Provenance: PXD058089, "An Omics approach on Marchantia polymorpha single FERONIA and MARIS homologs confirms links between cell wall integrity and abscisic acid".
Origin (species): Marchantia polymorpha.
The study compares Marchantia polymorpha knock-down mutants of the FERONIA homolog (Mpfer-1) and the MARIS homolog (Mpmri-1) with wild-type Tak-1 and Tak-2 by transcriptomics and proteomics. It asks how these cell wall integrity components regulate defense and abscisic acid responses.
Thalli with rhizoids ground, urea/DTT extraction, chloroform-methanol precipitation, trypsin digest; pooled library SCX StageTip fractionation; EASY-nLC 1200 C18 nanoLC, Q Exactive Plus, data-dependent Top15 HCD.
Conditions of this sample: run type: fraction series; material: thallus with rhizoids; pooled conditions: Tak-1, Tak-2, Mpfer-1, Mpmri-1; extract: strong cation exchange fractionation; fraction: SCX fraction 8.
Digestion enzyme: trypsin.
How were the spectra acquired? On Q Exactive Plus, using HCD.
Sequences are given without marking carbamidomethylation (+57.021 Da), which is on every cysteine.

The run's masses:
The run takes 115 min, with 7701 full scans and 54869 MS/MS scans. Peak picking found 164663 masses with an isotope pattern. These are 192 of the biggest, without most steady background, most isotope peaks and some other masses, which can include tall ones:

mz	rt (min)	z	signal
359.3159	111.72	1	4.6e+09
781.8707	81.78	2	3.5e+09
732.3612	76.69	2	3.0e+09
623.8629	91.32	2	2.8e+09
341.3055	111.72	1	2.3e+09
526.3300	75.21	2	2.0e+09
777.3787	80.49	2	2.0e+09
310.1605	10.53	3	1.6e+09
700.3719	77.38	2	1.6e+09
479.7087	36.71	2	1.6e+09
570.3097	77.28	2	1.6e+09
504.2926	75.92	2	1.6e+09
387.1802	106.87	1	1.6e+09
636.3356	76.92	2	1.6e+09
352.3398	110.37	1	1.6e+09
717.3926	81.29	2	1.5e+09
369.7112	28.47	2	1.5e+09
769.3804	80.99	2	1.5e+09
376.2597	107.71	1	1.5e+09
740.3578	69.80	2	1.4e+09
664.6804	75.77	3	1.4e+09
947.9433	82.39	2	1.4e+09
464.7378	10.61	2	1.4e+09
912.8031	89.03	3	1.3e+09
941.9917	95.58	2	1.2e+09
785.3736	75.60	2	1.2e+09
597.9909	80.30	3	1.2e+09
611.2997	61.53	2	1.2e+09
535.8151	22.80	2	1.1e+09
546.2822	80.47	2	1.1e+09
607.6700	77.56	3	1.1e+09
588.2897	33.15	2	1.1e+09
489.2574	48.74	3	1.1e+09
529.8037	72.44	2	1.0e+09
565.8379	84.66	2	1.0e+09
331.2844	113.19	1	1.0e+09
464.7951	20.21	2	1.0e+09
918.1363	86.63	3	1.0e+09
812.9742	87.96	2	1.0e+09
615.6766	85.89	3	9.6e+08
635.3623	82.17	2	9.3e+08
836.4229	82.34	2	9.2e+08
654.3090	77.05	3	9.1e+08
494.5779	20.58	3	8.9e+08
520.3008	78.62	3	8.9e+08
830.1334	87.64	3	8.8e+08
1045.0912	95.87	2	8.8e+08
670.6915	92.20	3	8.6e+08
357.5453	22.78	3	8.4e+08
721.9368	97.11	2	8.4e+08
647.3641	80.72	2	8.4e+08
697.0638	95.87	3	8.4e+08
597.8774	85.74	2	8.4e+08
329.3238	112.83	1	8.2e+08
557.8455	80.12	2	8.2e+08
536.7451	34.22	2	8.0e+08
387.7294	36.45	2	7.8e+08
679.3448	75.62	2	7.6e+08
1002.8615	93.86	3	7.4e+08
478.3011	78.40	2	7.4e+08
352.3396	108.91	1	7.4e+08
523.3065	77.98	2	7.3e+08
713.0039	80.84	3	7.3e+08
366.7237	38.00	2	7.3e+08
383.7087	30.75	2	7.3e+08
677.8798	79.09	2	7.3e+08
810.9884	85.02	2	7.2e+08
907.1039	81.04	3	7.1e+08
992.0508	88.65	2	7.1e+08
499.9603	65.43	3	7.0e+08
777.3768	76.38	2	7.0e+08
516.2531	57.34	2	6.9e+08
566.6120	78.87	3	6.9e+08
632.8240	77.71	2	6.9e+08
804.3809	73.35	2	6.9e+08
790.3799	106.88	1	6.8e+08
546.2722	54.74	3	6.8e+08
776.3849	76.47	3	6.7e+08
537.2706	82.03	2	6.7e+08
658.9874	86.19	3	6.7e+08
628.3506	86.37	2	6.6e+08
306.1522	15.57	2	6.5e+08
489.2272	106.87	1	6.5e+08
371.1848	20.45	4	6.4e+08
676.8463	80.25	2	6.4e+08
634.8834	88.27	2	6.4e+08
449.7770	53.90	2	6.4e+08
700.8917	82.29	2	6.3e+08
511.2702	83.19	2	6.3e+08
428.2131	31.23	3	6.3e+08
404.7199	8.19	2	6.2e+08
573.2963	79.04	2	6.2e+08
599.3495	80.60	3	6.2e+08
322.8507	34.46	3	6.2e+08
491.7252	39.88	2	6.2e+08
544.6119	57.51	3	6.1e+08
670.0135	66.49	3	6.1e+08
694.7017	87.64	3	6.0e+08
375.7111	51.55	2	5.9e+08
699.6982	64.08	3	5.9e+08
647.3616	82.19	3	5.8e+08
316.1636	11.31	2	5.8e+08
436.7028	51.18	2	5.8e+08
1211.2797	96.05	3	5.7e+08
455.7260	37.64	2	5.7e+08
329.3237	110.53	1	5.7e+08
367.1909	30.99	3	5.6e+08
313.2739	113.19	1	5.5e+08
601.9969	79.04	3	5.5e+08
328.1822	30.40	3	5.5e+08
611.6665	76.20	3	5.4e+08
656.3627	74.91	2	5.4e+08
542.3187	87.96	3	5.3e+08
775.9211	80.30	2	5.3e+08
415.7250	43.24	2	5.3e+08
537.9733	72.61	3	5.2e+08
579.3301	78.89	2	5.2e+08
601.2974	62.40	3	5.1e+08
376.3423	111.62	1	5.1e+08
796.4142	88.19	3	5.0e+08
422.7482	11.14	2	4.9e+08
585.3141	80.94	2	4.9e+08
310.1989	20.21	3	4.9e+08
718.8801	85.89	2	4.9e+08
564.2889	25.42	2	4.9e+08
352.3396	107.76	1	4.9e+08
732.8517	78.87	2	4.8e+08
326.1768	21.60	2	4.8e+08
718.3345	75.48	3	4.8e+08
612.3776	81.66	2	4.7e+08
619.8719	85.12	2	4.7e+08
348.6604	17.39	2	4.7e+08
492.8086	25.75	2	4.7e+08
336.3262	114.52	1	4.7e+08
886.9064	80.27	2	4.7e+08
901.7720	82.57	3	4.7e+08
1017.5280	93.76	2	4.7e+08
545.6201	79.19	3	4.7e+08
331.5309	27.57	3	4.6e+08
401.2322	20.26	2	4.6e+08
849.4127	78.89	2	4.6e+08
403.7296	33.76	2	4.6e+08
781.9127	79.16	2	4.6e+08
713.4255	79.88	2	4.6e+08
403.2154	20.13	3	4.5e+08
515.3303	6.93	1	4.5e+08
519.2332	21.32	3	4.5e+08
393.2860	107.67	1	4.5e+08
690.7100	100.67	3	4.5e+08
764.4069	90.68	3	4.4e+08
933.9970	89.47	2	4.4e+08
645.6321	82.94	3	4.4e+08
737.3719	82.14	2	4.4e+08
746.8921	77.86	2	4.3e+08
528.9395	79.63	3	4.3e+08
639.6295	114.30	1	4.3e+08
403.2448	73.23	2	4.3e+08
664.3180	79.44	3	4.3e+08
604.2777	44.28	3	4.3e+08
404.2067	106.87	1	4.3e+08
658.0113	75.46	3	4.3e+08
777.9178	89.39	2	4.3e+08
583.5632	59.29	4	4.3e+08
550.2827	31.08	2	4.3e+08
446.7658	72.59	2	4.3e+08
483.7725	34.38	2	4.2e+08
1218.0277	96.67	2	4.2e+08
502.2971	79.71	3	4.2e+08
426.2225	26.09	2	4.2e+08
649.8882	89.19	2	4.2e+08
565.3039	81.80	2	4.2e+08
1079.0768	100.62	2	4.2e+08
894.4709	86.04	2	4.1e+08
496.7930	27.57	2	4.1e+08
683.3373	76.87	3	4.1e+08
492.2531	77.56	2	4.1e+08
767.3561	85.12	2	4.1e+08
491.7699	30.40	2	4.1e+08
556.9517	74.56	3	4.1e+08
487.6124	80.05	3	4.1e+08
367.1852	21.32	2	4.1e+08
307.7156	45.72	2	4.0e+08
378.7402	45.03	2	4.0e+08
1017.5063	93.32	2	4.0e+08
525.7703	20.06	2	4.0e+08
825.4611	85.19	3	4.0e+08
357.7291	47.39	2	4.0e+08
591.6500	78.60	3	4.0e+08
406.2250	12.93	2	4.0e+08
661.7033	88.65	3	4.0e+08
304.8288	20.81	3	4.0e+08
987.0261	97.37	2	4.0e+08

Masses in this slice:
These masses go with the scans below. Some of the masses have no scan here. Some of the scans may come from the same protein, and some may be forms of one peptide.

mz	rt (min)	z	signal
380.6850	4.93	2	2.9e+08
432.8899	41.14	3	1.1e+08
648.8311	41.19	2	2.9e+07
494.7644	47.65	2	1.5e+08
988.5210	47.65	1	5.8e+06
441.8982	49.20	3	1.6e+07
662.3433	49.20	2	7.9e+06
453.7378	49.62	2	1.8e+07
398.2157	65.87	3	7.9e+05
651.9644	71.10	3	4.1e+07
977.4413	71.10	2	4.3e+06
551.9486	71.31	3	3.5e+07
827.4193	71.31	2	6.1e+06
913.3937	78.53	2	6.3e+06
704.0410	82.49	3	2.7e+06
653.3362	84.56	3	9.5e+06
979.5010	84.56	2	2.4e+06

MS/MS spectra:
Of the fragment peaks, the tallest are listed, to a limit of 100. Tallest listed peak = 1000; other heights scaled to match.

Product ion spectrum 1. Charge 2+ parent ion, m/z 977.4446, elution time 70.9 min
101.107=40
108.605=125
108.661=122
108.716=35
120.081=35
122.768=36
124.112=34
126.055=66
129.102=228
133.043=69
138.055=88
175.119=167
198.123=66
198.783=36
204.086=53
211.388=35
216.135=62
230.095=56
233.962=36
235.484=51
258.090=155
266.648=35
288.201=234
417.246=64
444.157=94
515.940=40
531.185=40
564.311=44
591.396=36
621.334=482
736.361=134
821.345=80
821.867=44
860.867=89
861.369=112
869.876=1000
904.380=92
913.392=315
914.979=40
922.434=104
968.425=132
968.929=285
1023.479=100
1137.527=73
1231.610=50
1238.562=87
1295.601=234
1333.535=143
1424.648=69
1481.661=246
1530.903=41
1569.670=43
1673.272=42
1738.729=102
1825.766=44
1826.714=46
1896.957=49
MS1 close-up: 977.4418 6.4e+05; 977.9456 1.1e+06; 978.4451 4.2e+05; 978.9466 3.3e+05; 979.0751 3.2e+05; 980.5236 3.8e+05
Candidates, best first:
#1 KSPCGEGTNTWDGFELR (99%)
Source protein: Small ribosomal subunit protein uS10 domain-containing protein (AXG93_601s1130, A0A176WMR4)
Annotation:
y(15) 2+: 869.876
y(5): 621.334
y(16) 2+: 913.392
p-NH3 2+: 968.929
y(13): 1481.661
y(2): 288.201
y(11): 1295.601
y(1): 175.119
int(PC): 258.090
b(12): 1333.535
y(6): 736.361
p-H2O 2+: 968.425
y(15)-NH3 2+: 861.369
y(7): 922.434
y(15): 1738.729
y(8): 1023.479
int(PCGE): 444.157
y(16)-H2O 2+: 904.380
y(15)-H2O 2+: 860.867
y(10): 1238.562
y(14) 2+: 821.345
y(9): 1137.527
immonium C(cam): 133.043
y(12): 1424.648
b(2)-H2O: 198.123
y(3): 417.246
b(2): 216.135
int(PC-CO): 230.095
y(16): 1825.766
y(4): 564.311
a(1): 101.107
immonium F: 120.081

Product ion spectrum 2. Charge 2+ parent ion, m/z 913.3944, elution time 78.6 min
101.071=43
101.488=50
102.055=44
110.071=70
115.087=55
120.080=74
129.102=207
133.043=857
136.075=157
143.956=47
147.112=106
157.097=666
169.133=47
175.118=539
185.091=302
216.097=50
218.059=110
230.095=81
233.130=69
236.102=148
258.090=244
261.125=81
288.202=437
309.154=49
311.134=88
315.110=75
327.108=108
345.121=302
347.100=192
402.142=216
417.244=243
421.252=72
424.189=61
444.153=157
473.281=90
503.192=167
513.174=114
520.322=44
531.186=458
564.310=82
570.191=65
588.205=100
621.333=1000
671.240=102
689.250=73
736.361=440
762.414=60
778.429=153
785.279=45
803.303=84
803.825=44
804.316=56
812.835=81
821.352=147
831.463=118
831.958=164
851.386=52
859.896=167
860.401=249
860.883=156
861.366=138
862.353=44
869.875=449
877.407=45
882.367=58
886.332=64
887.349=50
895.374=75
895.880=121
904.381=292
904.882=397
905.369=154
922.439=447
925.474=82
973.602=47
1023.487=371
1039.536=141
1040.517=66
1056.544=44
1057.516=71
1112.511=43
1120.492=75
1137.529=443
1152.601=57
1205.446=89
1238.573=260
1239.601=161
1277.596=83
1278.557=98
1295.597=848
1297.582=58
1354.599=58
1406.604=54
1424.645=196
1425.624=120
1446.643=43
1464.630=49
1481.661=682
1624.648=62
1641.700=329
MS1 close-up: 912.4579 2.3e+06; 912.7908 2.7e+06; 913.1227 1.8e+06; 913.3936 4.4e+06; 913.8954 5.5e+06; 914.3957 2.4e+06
Against scan 1, the neutral mass is about 128.10 Da lighter. Shared peaks include that scan's y(8), y(9), y(10), y(11), y(12), y(13), y(14) 2+ and y(15) 2+. Shifted by that mass: scan 1's b(12) to 1205.446 (b(11) here).
Candidates, best first:
#1 SPCGEGTNTWDGFELR (99%)
Source protein: Small ribosomal subunit protein uS10 domain-containing protein (AXG93_601s1130, A0A176WMR4)
Annotation:
y(5): 621.333
immonium C(cam): 133.043
y(11): 1295.597
y(13): 1481.661
a(2): 157.097
y(1): 175.118
b(5): 531.186
y(15) 2+: 869.875
y(7): 922.439
y(9): 1137.529
y(6): 736.361
y(2): 288.202
p-NH3 2+: 904.882
y(8): 1023.487
y(14): 1641.700
b(2): 185.091
b(3): 345.121
p-H2O 2+: 904.381
y(10): 1238.573
int(PC): 258.090
y(3): 417.244
b(4): 402.142
y(12): 1424.645
int(CGE): 347.100
a(5): 503.192
int(PCGE): 444.153
y(14) 2+: 821.352
y(15)-NH3 2+: 861.366
b(5)-H2O: 513.174
int(CG): 218.059
b(3)-H2O: 327.108
b(7)-H2O: 671.240
b(6): 588.205
b(11): 1205.446
b(8): 803.303
y(11)-H2O: 1277.596
y(4): 564.310
y(14)-NH3 2+: 812.835
int(PC-CO): 230.095
y(9)-NH3: 1120.492
int(PCG): 315.110
immonium F: 120.080
b(7): 689.250
b(6)-H2O: 570.191
b(9)-H2O: 886.332
int(TN): 216.097
y(13)-NH3: 1464.630
b(8)-H2O: 785.279
immonium E: 102.055

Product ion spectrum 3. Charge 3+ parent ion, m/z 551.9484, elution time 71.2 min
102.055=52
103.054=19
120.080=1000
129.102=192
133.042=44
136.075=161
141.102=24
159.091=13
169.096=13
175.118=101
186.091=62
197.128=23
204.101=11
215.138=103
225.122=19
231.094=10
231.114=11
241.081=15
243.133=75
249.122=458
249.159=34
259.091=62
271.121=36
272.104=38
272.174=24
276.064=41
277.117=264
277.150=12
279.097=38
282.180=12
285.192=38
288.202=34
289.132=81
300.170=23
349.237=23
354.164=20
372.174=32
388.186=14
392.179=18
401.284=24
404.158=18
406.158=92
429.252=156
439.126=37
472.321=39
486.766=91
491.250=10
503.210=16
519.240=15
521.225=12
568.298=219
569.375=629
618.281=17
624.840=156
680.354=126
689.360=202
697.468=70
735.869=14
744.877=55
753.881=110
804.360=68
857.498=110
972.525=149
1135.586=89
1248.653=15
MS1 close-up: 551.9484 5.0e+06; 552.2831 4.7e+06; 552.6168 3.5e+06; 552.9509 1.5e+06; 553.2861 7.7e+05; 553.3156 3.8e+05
Candidates, best first:
#1 FEELYDCKPAIIR (99%)
Source protein: EF-hand domain-containing protein (Mp_5g20600, A0AAF6BKG3)
Annotation:
immonium F: 120.080
y(5): 569.375
a(2): 249.122
b(2): 277.117
y(9) 2+: 568.298
y(11) 2+: 689.360
immonium Y: 136.075
y(7) 2+: 429.252
y(10) 2+: 624.840
y(8): 972.525
y(11)-H2O 2+: 680.354
y(12) 2+: 753.881
y(7): 857.498
int(EL-CO): 215.138
y(1): 175.118
b(3): 406.158
y(8) 2+: 486.766
y(9): 1135.586
int(CK): 289.132
int(EL): 243.133
y(6): 697.468
int(EE): 259.091
y(12)-H2O 2+: 744.877
immonium E: 102.055
immonium C(cam): 133.042
int(DC): 276.064
y(4): 472.321
int(YD): 279.097
y(5) 2+: 285.192
int(YDC): 439.126
y(2): 288.202
int(EEL): 372.174
int(PA-CO): 141.102
y(3): 401.284
y(6) 2+: 349.237
int(EEL-H2O): 354.164
int(EL-H2O): 225.122
int(LYD): 392.179
int(DCK): 404.158
b(4): 519.240
int(EE-H2O): 241.081
int(PA): 169.096
int(ELYD): 521.225
int(PAI): 282.180
int(EE-CO): 231.094
a(4): 491.250

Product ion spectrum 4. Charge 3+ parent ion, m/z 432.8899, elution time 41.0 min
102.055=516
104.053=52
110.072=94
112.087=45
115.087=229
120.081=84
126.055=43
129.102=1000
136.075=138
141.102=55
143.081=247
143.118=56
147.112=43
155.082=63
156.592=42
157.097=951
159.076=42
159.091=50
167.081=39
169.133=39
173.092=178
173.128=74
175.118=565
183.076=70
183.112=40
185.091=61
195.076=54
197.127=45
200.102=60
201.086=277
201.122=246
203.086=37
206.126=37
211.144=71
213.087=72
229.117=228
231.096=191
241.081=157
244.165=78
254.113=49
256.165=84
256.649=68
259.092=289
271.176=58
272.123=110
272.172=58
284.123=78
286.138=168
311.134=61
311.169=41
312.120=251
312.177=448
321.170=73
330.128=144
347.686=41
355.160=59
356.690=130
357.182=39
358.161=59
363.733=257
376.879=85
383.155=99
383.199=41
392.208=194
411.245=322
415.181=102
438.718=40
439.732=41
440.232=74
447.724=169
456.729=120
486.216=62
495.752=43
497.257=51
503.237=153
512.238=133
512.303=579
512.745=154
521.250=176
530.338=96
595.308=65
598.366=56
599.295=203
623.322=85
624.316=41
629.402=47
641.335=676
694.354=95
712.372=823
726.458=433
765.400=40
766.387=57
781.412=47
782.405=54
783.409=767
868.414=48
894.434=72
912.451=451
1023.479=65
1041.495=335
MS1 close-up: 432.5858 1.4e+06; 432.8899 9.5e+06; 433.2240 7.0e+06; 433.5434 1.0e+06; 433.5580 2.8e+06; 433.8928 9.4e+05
Candidates, best first:
#1 VGVEEAAETVHR (99%)
Source protein: Small ribosomal subunit protein uS10 domain-containing protein (AXG93_601s1130, A0A176WMR4)
Annotation:
a(2): 129.102
b(2): 157.097
y(6): 712.372
y(7): 783.409
y(5): 641.335
y(1): 175.118
immonium E: 102.055
y(8): 912.451
y(2): 312.177
y(9): 1041.495
y(3): 411.245
int(EE): 259.092
int(EA): 201.086
int(EEA-H2O): 312.120
int(AA): 143.081
int(TV): 201.122
int(AA-CO): 115.087
int(VE): 229.117
y(11) 2+: 599.295
y(7) 2+: 392.208
int(ET): 231.096
int(EA-CO): 173.092
y(9) 2+: 521.250
y(8)-H2O 2+: 447.724
int(GVE): 286.138
int(EE-H2O): 241.081
int(EEA): 330.128
y(6) 2+: 356.690
y(8) 2+: 456.729
int(EAA): 272.123
int(GVEE): 415.181
immonium H: 110.072
y(5)-H2O: 623.322
b(3): 256.165
int(TV-CO): 173.128
y(5) 2+: 321.170
y(8)-H2O: 894.434
int(ET-H2O): 213.087
int(EA-H2O): 183.076
y(4) 2+: 256.649
y(9)-H2O: 1023.479
int(VEE): 358.161
y(7)-NH3: 766.387
int(EAA-H2O): 254.113
immonium R-NH3: 112.087
y(2) 2+: 156.592
y(6)-H2O 2+: 347.686
y(7)-H2O 2+: 383.199
int(TV-H2O): 183.112
y(7)-H2O: 765.400
y(3) 2+: 206.126

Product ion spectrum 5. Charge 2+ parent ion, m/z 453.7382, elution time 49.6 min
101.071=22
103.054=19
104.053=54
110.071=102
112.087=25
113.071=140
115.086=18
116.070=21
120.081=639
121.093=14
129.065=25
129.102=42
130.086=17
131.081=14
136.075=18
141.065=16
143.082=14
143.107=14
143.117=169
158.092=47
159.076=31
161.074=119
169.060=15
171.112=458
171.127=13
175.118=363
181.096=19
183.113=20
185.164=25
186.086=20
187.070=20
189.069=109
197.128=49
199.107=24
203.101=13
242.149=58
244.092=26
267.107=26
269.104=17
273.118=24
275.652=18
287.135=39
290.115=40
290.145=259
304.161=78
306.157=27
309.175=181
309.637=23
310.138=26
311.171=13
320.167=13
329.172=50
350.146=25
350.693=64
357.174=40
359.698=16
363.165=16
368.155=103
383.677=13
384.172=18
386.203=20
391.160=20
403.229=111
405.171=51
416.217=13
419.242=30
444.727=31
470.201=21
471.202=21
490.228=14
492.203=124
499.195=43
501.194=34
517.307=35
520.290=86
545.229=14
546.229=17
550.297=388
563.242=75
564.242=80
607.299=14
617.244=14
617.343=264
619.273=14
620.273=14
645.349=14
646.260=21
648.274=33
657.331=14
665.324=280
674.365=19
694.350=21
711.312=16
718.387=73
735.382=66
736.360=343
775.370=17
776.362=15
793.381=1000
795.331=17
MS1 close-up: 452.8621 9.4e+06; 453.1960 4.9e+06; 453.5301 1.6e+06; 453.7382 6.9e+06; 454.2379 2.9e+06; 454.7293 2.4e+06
Candidates, best first:
#1 LGADFVER (99%)
Source protein: EF-hand domain-containing protein (Mp_5g20600, A0AAF6BKG3)
Annotation:
y(7): 793.381
immonium F: 120.081
b(2): 171.112
y(4): 550.297
y(1): 175.118
y(6): 736.360
y(5): 665.324
a(2): 143.117
y(3): 403.229
y(2): 304.161
b(3): 242.149
y(1)-NH3: 158.092
b(4): 357.174
y(2)-NH3: 287.135
int(AD-CO): 159.076
p-H2O 2+: 444.727
int(GAD): 244.092
int(GA): 129.065
immonium R-NH3: 112.087
int(GA-CO): 101.071
y(3)-NH3: 386.203
int(GADF): 391.160
int(AD): 187.070
y(4) 2+: 275.652
y(7)-H2O: 775.370
y(7)-NH3: 776.362
Further peaks fit a co-eluting peptide: TEHMFFASDDR, charge 3, m/z 452.53; its peaks: y(2) 290.145, b(3) 368.155, y(3) 405.171, y(4) 492.203, b(4) 499.195, y(5) 563.242, b(5) 646.260

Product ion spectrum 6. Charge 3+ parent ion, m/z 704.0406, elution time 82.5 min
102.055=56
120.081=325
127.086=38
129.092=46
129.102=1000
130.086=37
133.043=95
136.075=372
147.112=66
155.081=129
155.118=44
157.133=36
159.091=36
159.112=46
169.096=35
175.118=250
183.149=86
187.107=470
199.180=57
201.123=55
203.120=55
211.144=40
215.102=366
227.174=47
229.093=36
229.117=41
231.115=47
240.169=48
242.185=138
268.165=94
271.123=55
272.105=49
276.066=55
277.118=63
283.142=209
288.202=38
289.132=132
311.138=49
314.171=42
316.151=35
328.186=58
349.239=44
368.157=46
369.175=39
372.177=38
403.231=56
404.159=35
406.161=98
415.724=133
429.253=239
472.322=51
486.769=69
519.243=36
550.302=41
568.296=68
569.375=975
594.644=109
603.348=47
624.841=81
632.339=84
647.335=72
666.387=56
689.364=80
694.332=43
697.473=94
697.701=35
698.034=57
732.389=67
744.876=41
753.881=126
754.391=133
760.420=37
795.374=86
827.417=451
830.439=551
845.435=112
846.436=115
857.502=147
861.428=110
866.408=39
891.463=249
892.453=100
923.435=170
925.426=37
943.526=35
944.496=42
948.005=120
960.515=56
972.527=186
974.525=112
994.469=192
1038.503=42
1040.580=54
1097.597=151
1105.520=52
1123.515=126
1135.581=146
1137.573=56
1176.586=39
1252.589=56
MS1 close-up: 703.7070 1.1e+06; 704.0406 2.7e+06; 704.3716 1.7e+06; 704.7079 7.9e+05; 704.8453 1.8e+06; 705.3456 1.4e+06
Candidates, best first:
#1 DVLKFEELYDCKPAIIR picked at isotope +1 (99%)
Source protein: EF-hand domain-containing protein (Mp_5g20600, A0AAF6BKG3)
Annotation:
y(5): 569.375
a(2): 187.107
y(13) 2+: 827.417
immonium Y: 136.075
b(2): 215.102
immonium F: 120.081
y(1): 175.118
y(14) 2+: 891.463
y(7) 2+: 429.253
y(8): 972.527
y(7): 857.502
y(9): 1135.581
int(LK): 242.185
int(CK): 289.132
y(12) 2+: 753.881
y(15) 2+: 948.005
b(8): 974.525
b(7): 861.428
y(14) 3+: 594.644
int(FEE): 406.161
immonium C(cam): 133.043
y(6): 697.473
y(15) 3+: 632.339
y(10) 2+: 624.841
y(11) 2+: 689.364
y(8) 2+: 486.769
y(9) 2+: 568.296
b(6): 732.389
int(FE): 277.118
b(3): 328.186
p-NH3 3+: 698.034
int(II-CO): 199.180
immonium E: 102.055
b(9): 1137.573
int(DC): 276.066
y(4): 472.322
int(II): 227.174
b(5): 603.348
y(6) 2+: 349.239
y(12)-H2O 2+: 744.876
int(EEL): 372.177
y(2): 288.202
int(FEEL): 519.243
int(DCK): 404.159
int(PA): 169.096
p-H2O 3+: 697.701

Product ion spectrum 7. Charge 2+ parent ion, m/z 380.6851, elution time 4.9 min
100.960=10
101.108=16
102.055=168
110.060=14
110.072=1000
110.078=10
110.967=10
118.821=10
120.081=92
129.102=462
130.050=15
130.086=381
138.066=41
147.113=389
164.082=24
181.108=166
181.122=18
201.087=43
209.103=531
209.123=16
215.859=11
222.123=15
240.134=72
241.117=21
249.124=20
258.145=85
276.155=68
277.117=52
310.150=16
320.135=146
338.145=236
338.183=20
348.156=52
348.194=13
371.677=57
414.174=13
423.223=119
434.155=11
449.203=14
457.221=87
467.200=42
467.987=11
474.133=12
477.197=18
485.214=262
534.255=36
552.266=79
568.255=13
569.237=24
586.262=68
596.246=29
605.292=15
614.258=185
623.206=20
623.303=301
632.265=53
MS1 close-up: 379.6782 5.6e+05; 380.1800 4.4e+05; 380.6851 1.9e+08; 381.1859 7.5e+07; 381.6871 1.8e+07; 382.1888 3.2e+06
Candidates, best first: no reliable match

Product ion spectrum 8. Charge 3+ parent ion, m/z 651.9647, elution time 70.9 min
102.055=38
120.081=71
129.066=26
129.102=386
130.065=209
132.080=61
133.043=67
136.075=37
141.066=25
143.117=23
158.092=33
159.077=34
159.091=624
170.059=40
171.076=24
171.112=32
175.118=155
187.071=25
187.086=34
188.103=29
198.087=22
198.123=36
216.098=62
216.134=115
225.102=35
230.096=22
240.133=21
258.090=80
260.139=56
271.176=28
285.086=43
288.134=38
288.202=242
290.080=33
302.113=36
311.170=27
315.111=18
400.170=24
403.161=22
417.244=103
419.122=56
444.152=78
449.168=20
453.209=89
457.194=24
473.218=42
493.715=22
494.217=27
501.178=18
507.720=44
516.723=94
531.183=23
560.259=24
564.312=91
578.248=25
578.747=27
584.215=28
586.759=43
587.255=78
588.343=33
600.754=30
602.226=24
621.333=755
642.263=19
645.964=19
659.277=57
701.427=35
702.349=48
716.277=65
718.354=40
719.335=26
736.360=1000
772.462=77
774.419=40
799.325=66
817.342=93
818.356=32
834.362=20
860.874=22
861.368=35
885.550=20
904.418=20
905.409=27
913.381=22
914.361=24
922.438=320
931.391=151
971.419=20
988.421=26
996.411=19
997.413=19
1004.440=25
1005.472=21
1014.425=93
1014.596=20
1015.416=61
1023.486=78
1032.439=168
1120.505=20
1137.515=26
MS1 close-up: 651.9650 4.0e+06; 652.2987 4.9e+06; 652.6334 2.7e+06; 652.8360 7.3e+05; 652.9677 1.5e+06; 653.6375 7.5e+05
Same neutral mass as scan 1, in a different charge state and at about the same time. Shared peaks include that scan's y(1), y(2), y(3), y(4), y(5), y(6), y(7) and y(8).
Candidates, best first:
#1 KSPCGEGTNTWDGFELR (99%)
Source protein: Small ribosomal subunit protein uS10 domain-containing protein (AXG93_601s1130, A0A176WMR4)
Annotation:
y(6): 736.360
y(5): 621.333
immonium W: 159.091
y(7): 922.438
y(2): 288.202
b(10): 1032.439
y(1): 175.118
b(9): 931.391
b(2): 216.134
y(3): 417.244
b(10) 2+: 516.723
b(8): 817.342
b(10)-H2O: 1014.425
y(4): 564.312
y(7)-NH3 2+: 453.209
int(PC): 258.090
int(PCGE): 444.152
y(8): 1023.486
immonium F: 120.081
immonium C(cam): 133.043
int(TN): 216.098
b(10)-NH3: 1015.416
b(6): 659.277
int(TW-CO): 260.139
b(10)-H2O 2+: 507.720
b(4): 473.218
y(6)-H2O: 718.354
int(TW): 288.134
immonium E: 102.055
b(2)-H2O: 198.123
int(WD): 302.113
y(15)-NH3 2+: 861.368
int(GT): 159.077
y(1)-NH3: 158.092
b(11)-H2O 2+: 600.754
int(TN-CO): 188.103
y(2)-NH3: 271.176
y(7)-NH3: 905.409
y(5) 2+: 311.170
y(6)-NH3: 719.335
int(GT-H2O): 141.066
int(GE): 187.071
a(10): 1004.440
b(9)-NH3: 914.361
b(8)-H2O 2+: 400.170
y(9)-H2O 2+: 560.259
b(9)-H2O 2+: 457.194
int(PC-CO): 230.096
y(15)-H2O 2+: 860.874
int(TN-H2O): 198.087
int(TWD): 403.161
y(8)-H2O: 1005.472
y(9)-NH3: 1120.505
int(DGFE): 449.168
p-H2O 3+: 645.964
int(PCG): 315.111
int(PCGEG): 501.178

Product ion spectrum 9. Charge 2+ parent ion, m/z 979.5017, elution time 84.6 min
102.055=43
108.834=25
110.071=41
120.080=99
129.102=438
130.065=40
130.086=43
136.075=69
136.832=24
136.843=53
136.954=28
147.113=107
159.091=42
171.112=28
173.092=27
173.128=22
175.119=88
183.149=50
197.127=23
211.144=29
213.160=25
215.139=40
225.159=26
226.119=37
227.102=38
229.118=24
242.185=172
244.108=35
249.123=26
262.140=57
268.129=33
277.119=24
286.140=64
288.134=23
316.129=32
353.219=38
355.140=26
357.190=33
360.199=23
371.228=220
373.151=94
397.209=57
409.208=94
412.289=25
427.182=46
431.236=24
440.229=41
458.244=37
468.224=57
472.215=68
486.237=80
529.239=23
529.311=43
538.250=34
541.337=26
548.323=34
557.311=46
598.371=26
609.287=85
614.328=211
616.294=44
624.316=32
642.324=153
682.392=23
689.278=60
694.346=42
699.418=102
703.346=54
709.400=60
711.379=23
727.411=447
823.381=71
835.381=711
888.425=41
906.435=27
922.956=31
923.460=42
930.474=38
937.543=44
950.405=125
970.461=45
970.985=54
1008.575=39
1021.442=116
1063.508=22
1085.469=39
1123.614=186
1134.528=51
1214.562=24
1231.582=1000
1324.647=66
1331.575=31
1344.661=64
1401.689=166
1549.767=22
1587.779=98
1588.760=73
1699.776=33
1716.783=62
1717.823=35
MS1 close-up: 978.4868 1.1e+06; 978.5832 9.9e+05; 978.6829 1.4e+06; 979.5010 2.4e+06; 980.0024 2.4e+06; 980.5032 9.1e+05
Candidates, best first:
#1 LKEWGLPIADPEAEFDK (99%)
Source protein: EF-hand domain-containing protein (Mp_5g20600, A0AAF6BKG3)
Annotation:
y(11): 1231.582
y(7): 835.381
b(6): 727.411
y(1)-H2O: 129.102
b(3): 371.228
b(5): 614.328
b(10): 1123.614
b(2): 242.185
y(13): 1401.689
y(8): 950.405
y(9): 1021.442
y(1): 147.113
a(6): 699.418
immonium F: 120.080
y(14): 1587.779
int(EWG): 373.151
y(3): 409.208
y(5): 609.287
y(12): 1344.661
b(6)-H2O: 709.400
int(PEAEFD): 689.278
int(PIAD): 397.209
y(2): 262.140
p-NH3 2+: 970.985
y(10): 1134.528
int(LP-CO): 183.149
int(PEAE): 427.182
b(4): 557.311
y(11) 2+: 616.294
b(8): 937.543
immonium E: 102.055
a(4): 529.311
y(1)-NH3: 130.086
y(16) 2+ M+1: 923.460
immonium W: 159.091
b(9): 1008.575
int(PE): 227.102
b(3)-H2O: 353.219
int(WG): 244.108
y(4): 538.250
y(15)-NH3: 1699.776
int(WGL): 357.190
int(EW): 316.129
y(16) 2+: 922.956
int(LP): 211.144
int(GL): 171.112
b(16) 2+: 906.435
b(2)-NH3: 225.159
int(EWG-H2O): 355.140
int(EF-CO): 249.123
int(EF): 277.119
y(11)-NH3: 1214.562
int(EW-CO): 288.134
b(14): 1549.767

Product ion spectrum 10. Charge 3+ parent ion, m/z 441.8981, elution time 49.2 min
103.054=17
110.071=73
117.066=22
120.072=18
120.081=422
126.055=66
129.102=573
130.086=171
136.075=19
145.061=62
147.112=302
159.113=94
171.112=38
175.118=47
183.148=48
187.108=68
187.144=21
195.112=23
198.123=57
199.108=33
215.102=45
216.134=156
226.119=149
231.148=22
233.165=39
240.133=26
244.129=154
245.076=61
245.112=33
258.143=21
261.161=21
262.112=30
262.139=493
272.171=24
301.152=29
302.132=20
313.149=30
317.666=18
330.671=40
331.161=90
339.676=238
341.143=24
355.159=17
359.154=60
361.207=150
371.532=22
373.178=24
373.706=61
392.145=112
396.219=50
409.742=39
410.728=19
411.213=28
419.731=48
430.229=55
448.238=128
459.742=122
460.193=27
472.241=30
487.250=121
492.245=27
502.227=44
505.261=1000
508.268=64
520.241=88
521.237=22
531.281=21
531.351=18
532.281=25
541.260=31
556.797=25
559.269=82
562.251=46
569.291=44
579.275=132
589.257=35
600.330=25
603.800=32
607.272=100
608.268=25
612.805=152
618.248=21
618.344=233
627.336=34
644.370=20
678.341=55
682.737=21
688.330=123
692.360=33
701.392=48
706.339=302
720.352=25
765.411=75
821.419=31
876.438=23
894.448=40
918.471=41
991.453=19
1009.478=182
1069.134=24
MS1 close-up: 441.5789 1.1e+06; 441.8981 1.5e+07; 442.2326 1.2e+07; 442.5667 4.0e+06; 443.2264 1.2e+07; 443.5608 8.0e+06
Candidates, best first:
#1 VSKDEFLGSVDK (99%)
Source protein: EF-hand domain-containing protein (Mp_5g20600, A0AAF6BKG3)
Annotation:
y(5): 505.261
y(1)-H2O: 129.102
y(2): 262.139
immonium F: 120.081
y(1): 147.112
b(6): 706.339
y(6): 618.344
y(9): 1009.478
y(1)-NH3: 130.086
int(SK): 216.134
y(2)-H2O: 244.129
y(11) 2+: 612.805
y(3): 361.207
y(4): 448.238
b(6)-H2O: 688.330
y(5)-H2O: 487.250
int(DEF): 392.145
a(2): 159.113
int(SKD): 331.161
int(KDEF): 520.241
b(5): 559.269
y(7): 765.411
b(2): 187.108
int(GS): 145.061
int(DE): 245.076
int(GSVD): 359.154
int(SK-H2O): 198.123
a(6): 678.341
b(4): 430.229
int(VD): 215.102
y(10) 2+: 569.291
y(8): 894.448
int(FL-CO): 233.165
int(LG): 171.112
y(2)-NH3: 245.112
y(11)-H2O 2+: 603.800
b(5)-H2O: 541.260
int(SKD-H2O): 313.149
int(LGS-H2O): 240.133
y(6)-H2O: 600.330
b(8): 876.438
int(GS-CO): 117.066
int(LGS): 258.143
int(FL): 261.161
int(SVD): 302.132

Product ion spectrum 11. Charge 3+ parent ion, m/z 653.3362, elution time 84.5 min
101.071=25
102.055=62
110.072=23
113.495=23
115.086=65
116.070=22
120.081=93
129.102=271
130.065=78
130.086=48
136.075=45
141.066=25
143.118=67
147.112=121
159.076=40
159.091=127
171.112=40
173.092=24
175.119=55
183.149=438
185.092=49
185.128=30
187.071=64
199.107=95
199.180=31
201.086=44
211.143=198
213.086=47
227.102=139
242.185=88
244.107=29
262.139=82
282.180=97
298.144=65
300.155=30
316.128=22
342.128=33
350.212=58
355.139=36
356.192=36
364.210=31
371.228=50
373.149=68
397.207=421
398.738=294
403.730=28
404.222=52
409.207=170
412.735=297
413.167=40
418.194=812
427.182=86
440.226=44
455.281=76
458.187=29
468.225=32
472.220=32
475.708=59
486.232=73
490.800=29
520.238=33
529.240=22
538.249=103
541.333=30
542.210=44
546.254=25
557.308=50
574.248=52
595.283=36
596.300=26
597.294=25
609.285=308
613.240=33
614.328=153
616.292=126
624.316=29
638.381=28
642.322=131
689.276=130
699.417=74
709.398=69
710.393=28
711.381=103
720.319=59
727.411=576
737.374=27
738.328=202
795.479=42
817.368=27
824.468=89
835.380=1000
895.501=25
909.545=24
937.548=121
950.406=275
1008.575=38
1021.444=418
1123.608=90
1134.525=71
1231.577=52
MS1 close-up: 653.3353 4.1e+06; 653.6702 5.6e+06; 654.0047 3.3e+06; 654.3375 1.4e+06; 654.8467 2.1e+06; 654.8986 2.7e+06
The same neutral mass as scan 9, at another charge and at about the same time. Recurring here: scan 9's y(4), y(5), y(7), y(8), y(9), y(10), y(11) and y(11) 2+.
Candidates, best first:
#1 LKEWGLPIADPEAEFDK (99%)
Source protein: EF-hand domain-containing protein (Mp_5g20600, A0AAF6BKG3)
Annotation:
y(7): 835.380
y(7) 2+: 418.194
b(6): 727.411
int(LP-CO): 183.149
int(PIAD): 397.207
y(9): 1021.444
y(5): 609.285
b(7) 2+: 412.735
y(8): 950.406
y(1)-H2O: 129.102
y(6): 738.328
int(LP): 211.143
y(3): 409.207
b(5): 614.328
int(PE): 227.102
int(PEAEFD): 689.276
immonium W: 159.091
y(11) 2+: 616.292
y(1): 147.112
b(8): 937.548
y(4): 538.249
int(PIA): 282.180
int(PE-CO): 199.107
immonium F: 120.081
b(10): 1123.608
b(7): 824.468
b(2): 242.185
int(PEAE): 427.182
y(2): 262.139
a(6): 699.417
int(EWGL): 486.232
y(10): 1134.525
b(6)-H2O: 709.398
int(EWG): 373.149
int(GL-CO): 143.118
int(AD): 187.071
immonium E: 102.055
y(8) 2+: 475.708
y(6)-H2O: 720.319
int(PEAEF): 574.248
y(11): 1231.577
b(7)-NH3 2+: 404.222
b(4): 557.308
b(3): 371.228
int(DP-CO): 185.092
y(1)-NH3: 130.086
int(DP): 213.086
int(EA): 201.086
int(AD-CO): 159.076
int(ADPE): 413.167
int(GL): 171.112
b(9): 1008.575
int(EWG-H2O): 355.139
int(DPE): 342.128
y(4)-H2O: 520.238
b(6) 2+: 364.210
int(IA): 185.128
int(IAD): 300.155
int(WG): 244.107
b(7)-H2O 2+: 403.730
y(7)-H2O: 817.368
int(EA-CO): 173.092
int(EW): 316.128

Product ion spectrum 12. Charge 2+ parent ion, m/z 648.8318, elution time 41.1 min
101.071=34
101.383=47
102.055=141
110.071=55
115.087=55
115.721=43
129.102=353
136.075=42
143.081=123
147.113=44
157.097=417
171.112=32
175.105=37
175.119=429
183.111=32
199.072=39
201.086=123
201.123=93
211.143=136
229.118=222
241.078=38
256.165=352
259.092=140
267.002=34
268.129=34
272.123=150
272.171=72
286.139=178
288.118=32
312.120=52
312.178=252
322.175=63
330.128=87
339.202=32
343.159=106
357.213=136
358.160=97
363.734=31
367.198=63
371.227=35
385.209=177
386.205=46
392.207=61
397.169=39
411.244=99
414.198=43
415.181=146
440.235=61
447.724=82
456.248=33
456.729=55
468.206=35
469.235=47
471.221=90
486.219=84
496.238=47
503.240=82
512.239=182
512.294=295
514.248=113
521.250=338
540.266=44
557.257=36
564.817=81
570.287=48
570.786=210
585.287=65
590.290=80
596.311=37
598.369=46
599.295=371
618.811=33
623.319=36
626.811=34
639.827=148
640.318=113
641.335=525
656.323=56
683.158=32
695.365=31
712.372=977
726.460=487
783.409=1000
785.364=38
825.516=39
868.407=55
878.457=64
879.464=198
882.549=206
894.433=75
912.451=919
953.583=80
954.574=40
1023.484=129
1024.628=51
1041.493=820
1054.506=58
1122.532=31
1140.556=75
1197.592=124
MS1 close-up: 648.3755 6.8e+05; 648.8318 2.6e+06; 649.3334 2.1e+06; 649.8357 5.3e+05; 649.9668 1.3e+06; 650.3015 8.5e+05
Same neutral mass as scan 4, in a different charge state and at about the same time. Recurring here: that scan's y(6), y(7), y(7) 2+, y(8), y(8) 2+, y(9), y(9) 2+ and y(11) 2+.
Candidates, best first:
#1 VGVEEAAETVHR (99%)
Source protein: Small ribosomal subunit protein uS10 domain-containing protein (AXG93_601s1130, A0A176WMR4)
Annotation:
y(7): 783.409
y(6): 712.372
y(8): 912.451
y(9): 1041.493
y(5): 641.335
y(1): 175.119
b(2): 157.097
y(11) 2+: 599.295
a(2): 129.102
b(3): 256.165
y(9) 2+: 521.250
y(4): 512.294
y(2): 312.178
int(VE): 229.118
y(10) 2+: 570.786
y(9)-H2O 2+: 512.239
int(GVE): 286.139
b(4): 385.209
int(EAA): 272.123
p-H2O 2+: 639.827
int(GVEE): 415.181
immonium E: 102.055
int(EE): 259.092
a(4): 357.213
y(9)-H2O: 1023.484
y(11): 1197.592
int(AA): 143.081
int(EA): 201.086
p-NH3 2+: 640.318
b(5): 514.248
y(3): 411.244
int(VEE): 358.160
int(TV): 201.123
int(EEA): 330.128
y(8)-H2O 2+: 447.724
y(11)-H2O 2+: 590.290
y(8)-H2O: 894.433
y(10): 1140.556
b(6): 585.287
b(4)-H2O: 367.198
y(7) 2+: 392.207
b(7): 656.323
y(8) 2+: 456.729
immonium H: 110.071
int(AA-CO): 115.087
b(9)-H2O: 868.407
int(EEA-H2O): 312.120
b(5)-H2O: 496.238
b(8): 785.364
y(5)-H2O: 623.319
int(GVE-H2O): 268.129
int(TV-H2O): 183.111
b(11): 1122.532

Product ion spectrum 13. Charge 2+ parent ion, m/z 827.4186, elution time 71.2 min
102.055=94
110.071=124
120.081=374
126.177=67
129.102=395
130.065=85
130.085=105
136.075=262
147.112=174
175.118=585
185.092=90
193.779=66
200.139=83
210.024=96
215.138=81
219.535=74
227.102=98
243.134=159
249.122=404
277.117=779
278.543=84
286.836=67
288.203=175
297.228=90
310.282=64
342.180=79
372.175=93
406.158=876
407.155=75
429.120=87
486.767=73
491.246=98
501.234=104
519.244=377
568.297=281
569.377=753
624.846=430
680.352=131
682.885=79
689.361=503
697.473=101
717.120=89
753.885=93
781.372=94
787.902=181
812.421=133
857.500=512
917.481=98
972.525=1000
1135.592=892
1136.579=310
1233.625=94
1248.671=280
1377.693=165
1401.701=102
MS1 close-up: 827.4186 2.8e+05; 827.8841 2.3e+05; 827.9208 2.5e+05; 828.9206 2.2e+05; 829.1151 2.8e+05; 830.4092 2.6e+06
Same neutral mass as scan 3, in a different charge state and at about the same time. Recurring here: scan 3's y(7), y(8), y(8) 2+, y(9), y(9) 2+, y(10) 2+, y(11) 2+ and y(12) 2+.
Candidates, best first:
#1 FEELYDCKPAIIR (99%)
Source protein: EF-hand domain-containing protein (Mp_5g20600, A0AAF6BKG3)
Annotation:
y(8): 972.525
y(9): 1135.592
b(3): 406.158
b(2): 277.117
y(5): 569.377
y(1): 175.118
y(7): 857.500
y(11) 2+: 689.361
y(10) 2+: 624.846
a(2): 249.122
b(4): 519.244
immonium F: 120.081
y(9) 2+: 568.297
y(10): 1248.671
immonium Y: 136.075
y(2): 288.203
y(11): 1377.693
int(EL): 243.134
y(11)-H2O 2+: 680.352
b(4)-H2O: 501.234
y(6): 697.473
a(4): 491.246
immonium E: 102.055
int(EEL): 372.175
y(12) 2+: 753.885
int(EL-CO): 215.138
y(8) 2+: 486.767

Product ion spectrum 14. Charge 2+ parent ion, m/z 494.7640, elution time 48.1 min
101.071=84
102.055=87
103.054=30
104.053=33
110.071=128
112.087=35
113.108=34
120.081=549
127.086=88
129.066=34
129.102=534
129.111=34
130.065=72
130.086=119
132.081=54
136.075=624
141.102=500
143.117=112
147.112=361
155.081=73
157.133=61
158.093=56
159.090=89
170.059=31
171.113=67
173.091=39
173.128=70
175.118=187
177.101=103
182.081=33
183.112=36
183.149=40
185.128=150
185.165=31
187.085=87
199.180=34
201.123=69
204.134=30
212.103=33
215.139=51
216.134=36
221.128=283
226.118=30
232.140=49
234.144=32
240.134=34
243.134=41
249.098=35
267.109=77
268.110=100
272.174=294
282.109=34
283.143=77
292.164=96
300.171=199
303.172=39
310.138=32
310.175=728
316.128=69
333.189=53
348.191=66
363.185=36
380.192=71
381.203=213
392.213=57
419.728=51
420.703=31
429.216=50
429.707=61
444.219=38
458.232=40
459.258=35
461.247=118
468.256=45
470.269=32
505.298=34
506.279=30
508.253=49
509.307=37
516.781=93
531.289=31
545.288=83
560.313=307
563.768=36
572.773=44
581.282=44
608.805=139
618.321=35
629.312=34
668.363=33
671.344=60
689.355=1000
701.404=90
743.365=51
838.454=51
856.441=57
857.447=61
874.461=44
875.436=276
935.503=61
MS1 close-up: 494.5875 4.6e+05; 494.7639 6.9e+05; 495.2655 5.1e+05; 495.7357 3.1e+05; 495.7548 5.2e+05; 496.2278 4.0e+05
Candidates, best first:
#1 IWEVQTGR (99%)
Source protein: Ribosome biogenesis protein BOP1 homolog (AXG93_1658s1000, A0A176WMT8)
Annotation:
y(6): 689.355
y(5): 560.313
a(2): 272.174
y(7): 875.436
b(2): 300.171
y(1): 175.118
y(4): 461.247
immonium W: 159.090
immonium E: 102.055
immonium Q: 101.071
y(7)-NH3 2+: 429.707
y(6)-H2O: 671.344
y(1)-NH3: 158.093
y(3): 333.189
b(3): 429.216
y(2): 232.140
y(4)-NH3: 444.219
immonium R-NH3: 112.087

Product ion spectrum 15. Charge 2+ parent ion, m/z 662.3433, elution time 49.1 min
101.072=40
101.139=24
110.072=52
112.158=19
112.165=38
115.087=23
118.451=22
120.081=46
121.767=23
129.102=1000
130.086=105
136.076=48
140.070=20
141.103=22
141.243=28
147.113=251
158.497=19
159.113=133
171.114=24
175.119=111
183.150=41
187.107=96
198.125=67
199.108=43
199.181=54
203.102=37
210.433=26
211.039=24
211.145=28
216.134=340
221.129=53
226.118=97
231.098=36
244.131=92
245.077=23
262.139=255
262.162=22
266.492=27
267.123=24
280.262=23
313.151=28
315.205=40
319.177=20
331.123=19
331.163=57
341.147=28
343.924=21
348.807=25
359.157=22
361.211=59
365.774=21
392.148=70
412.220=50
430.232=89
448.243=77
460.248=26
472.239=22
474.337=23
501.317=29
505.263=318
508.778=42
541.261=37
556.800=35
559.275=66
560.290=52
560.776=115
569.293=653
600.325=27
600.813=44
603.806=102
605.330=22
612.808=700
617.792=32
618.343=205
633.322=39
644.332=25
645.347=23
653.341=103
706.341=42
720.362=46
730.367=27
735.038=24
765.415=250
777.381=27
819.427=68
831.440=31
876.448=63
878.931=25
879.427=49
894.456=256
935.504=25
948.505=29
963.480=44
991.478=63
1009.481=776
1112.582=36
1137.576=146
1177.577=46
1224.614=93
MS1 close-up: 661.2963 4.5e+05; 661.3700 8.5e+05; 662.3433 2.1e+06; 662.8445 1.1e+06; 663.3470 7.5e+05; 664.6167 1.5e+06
Same neutral mass as scan 10, at another charge and at about the same time. Shared peaks include scan 10's y(4), y(5), y(6), y(7), y(8), y(9), y(10) 2+ and y(11) 2+.
Candidates, best first:
#1 VSKDEFLGSVDK (99%)
Source protein: EF-hand domain-containing protein (Mp_5g20600, A0AAF6BKG3)
Annotation:
y(1)-H2O: 129.102
y(9): 1009.481
y(11) 2+: 612.808
y(10) 2+: 569.293
int(SK): 216.134
y(5): 505.263
y(8): 894.456
y(2): 262.139
y(1): 147.113
y(7): 765.415
y(6): 618.343
y(10): 1137.576
a(2): 159.113
y(10)-NH3 2+: 560.776
y(1)-NH3: 130.086
p-H2O 2+: 653.341
y(11)-H2O 2+: 603.806
b(2): 187.107
y(11): 1224.614
y(2)-H2O: 244.131
b(4): 430.232
y(4): 448.243
int(DEF): 392.148
b(7): 819.427
int(SK-H2O): 198.125
b(5): 559.275
b(8): 876.448
y(9)-H2O: 991.478
y(3): 361.211
int(SKD): 331.163
y(10)-H2O 2+: 560.290
b(4)-H2O: 412.220
immonium F: 120.081
b(11): 1177.577
b(9): 963.480
b(6): 706.341
b(3): 315.205
b(5)-H2O: 541.261
int(SKD-H2O): 313.151
int(LG): 171.114
int(DE): 245.077
int(GSVD): 359.157

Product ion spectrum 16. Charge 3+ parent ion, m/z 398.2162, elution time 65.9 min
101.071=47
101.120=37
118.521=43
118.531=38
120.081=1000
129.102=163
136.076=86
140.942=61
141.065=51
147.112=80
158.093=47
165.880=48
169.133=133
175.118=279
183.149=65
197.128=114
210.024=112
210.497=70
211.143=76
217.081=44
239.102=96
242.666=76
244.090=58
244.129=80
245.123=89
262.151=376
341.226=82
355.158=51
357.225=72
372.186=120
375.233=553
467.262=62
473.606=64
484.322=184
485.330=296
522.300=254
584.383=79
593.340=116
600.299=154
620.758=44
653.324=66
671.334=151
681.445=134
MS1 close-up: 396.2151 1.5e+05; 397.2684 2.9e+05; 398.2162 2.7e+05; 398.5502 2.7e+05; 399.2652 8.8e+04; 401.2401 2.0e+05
Candidates, best first:
#1 KDQLDAFLSR (99%)
Source protein: Ribosome biogenesis protein BOP1 homolog (AXG93_1658s1000, A0A176WMT8)
Annotation:
immonium F: 120.081
y(3): 375.233
y(2): 262.151
y(1): 175.118
y(4): 522.300
b(5): 600.299
b(6): 671.334
b(3): 372.186
y(5): 593.340
y(2)-NH3: 245.123
b(2): 244.129
y(3)-H2O: 357.225
b(6)-H2O: 653.324
b(4)-H2O: 467.262
int(DQ): 244.090
b(3)-NH3: 355.158
y(1)-NH3: 158.093
immonium Q: 101.071

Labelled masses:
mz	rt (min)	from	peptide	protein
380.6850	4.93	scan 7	unassigned	-
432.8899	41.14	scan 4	VGVEEAAETVHR	Small ribosomal subunit protein uS10 domain-containing protein (A0A176WMR4)
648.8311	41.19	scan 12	VGVEEAAETVHR	Small ribosomal subunit protein uS10 domain-containing protein (A0A176WMR4)
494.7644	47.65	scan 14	IWEVQTGR	Ribosome biogenesis protein BOP1 homolog (A0A176WMT8)
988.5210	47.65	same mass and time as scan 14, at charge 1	IWEVQTGR	Ribosome biogenesis protein BOP1 homolog (A0A176WMT8)
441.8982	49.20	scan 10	VSKDEFLGSVDK	EF-hand domain-containing protein (A0AAF6BKG3)
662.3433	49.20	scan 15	VSKDEFLGSVDK	EF-hand domain-containing protein (A0AAF6BKG3)
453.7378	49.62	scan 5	LGADFVER	EF-hand domain-containing protein (A0AAF6BKG3)
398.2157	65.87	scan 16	KDQLDAFLSR	Ribosome biogenesis protein BOP1 homolog (A0A176WMT8)
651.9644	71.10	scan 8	KSPCGEGTNTWDGFELR	Small ribosomal subunit protein uS10 domain-containing protein (A0A176WMR4)
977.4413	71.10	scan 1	KSPCGEGTNTWDGFELR	Small ribosomal subunit protein uS10 domain-containing protein (A0A176WMR4)
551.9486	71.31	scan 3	FEELYDCKPAIIR	EF-hand domain-containing protein (A0AAF6BKG3)
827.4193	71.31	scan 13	FEELYDCKPAIIR	EF-hand domain-containing protein (A0AAF6BKG3)
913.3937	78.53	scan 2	SPCGEGTNTWDGFELR	Small ribosomal subunit protein uS10 domain-containing protein (A0A176WMR4)
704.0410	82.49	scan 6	DVLKFEELYDCKPAIIR picked at isotope +1	EF-hand domain-containing protein (A0AAF6BKG3)
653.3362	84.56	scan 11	LKEWGLPIADPEAEFDK	EF-hand domain-containing protein (A0AAF6BKG3)
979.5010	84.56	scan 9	LKEWGLPIADPEAEFDK	EF-hand domain-containing protein (A0AAF6BKG3)

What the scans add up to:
- Scans 1, 2, 4, 8 and 12: 3 peptides of Small ribosomal subunit protein uS10 domain-containing protein (AXG93_601s1130, A0A176WMR4). These scans cover residues 12-23 and 71-87 of its 254 residues.
- Scans 3, 5, 6, 9, 10, 11, 13 and 15: 5 peptides of EF-hand domain-containing protein (Mp_5g20600, A0AAF6BKG3). These scans cover residues 48-64, 79-86 and 117-145 of its 175 residues.
- Scans 14 and 16: 2 peptides of Ribosome biogenesis protein BOP1 homolog (AXG93_1658s1000, A0A176WMT8). These scans cover residues 207-216 and 461-468 of its 829 residues.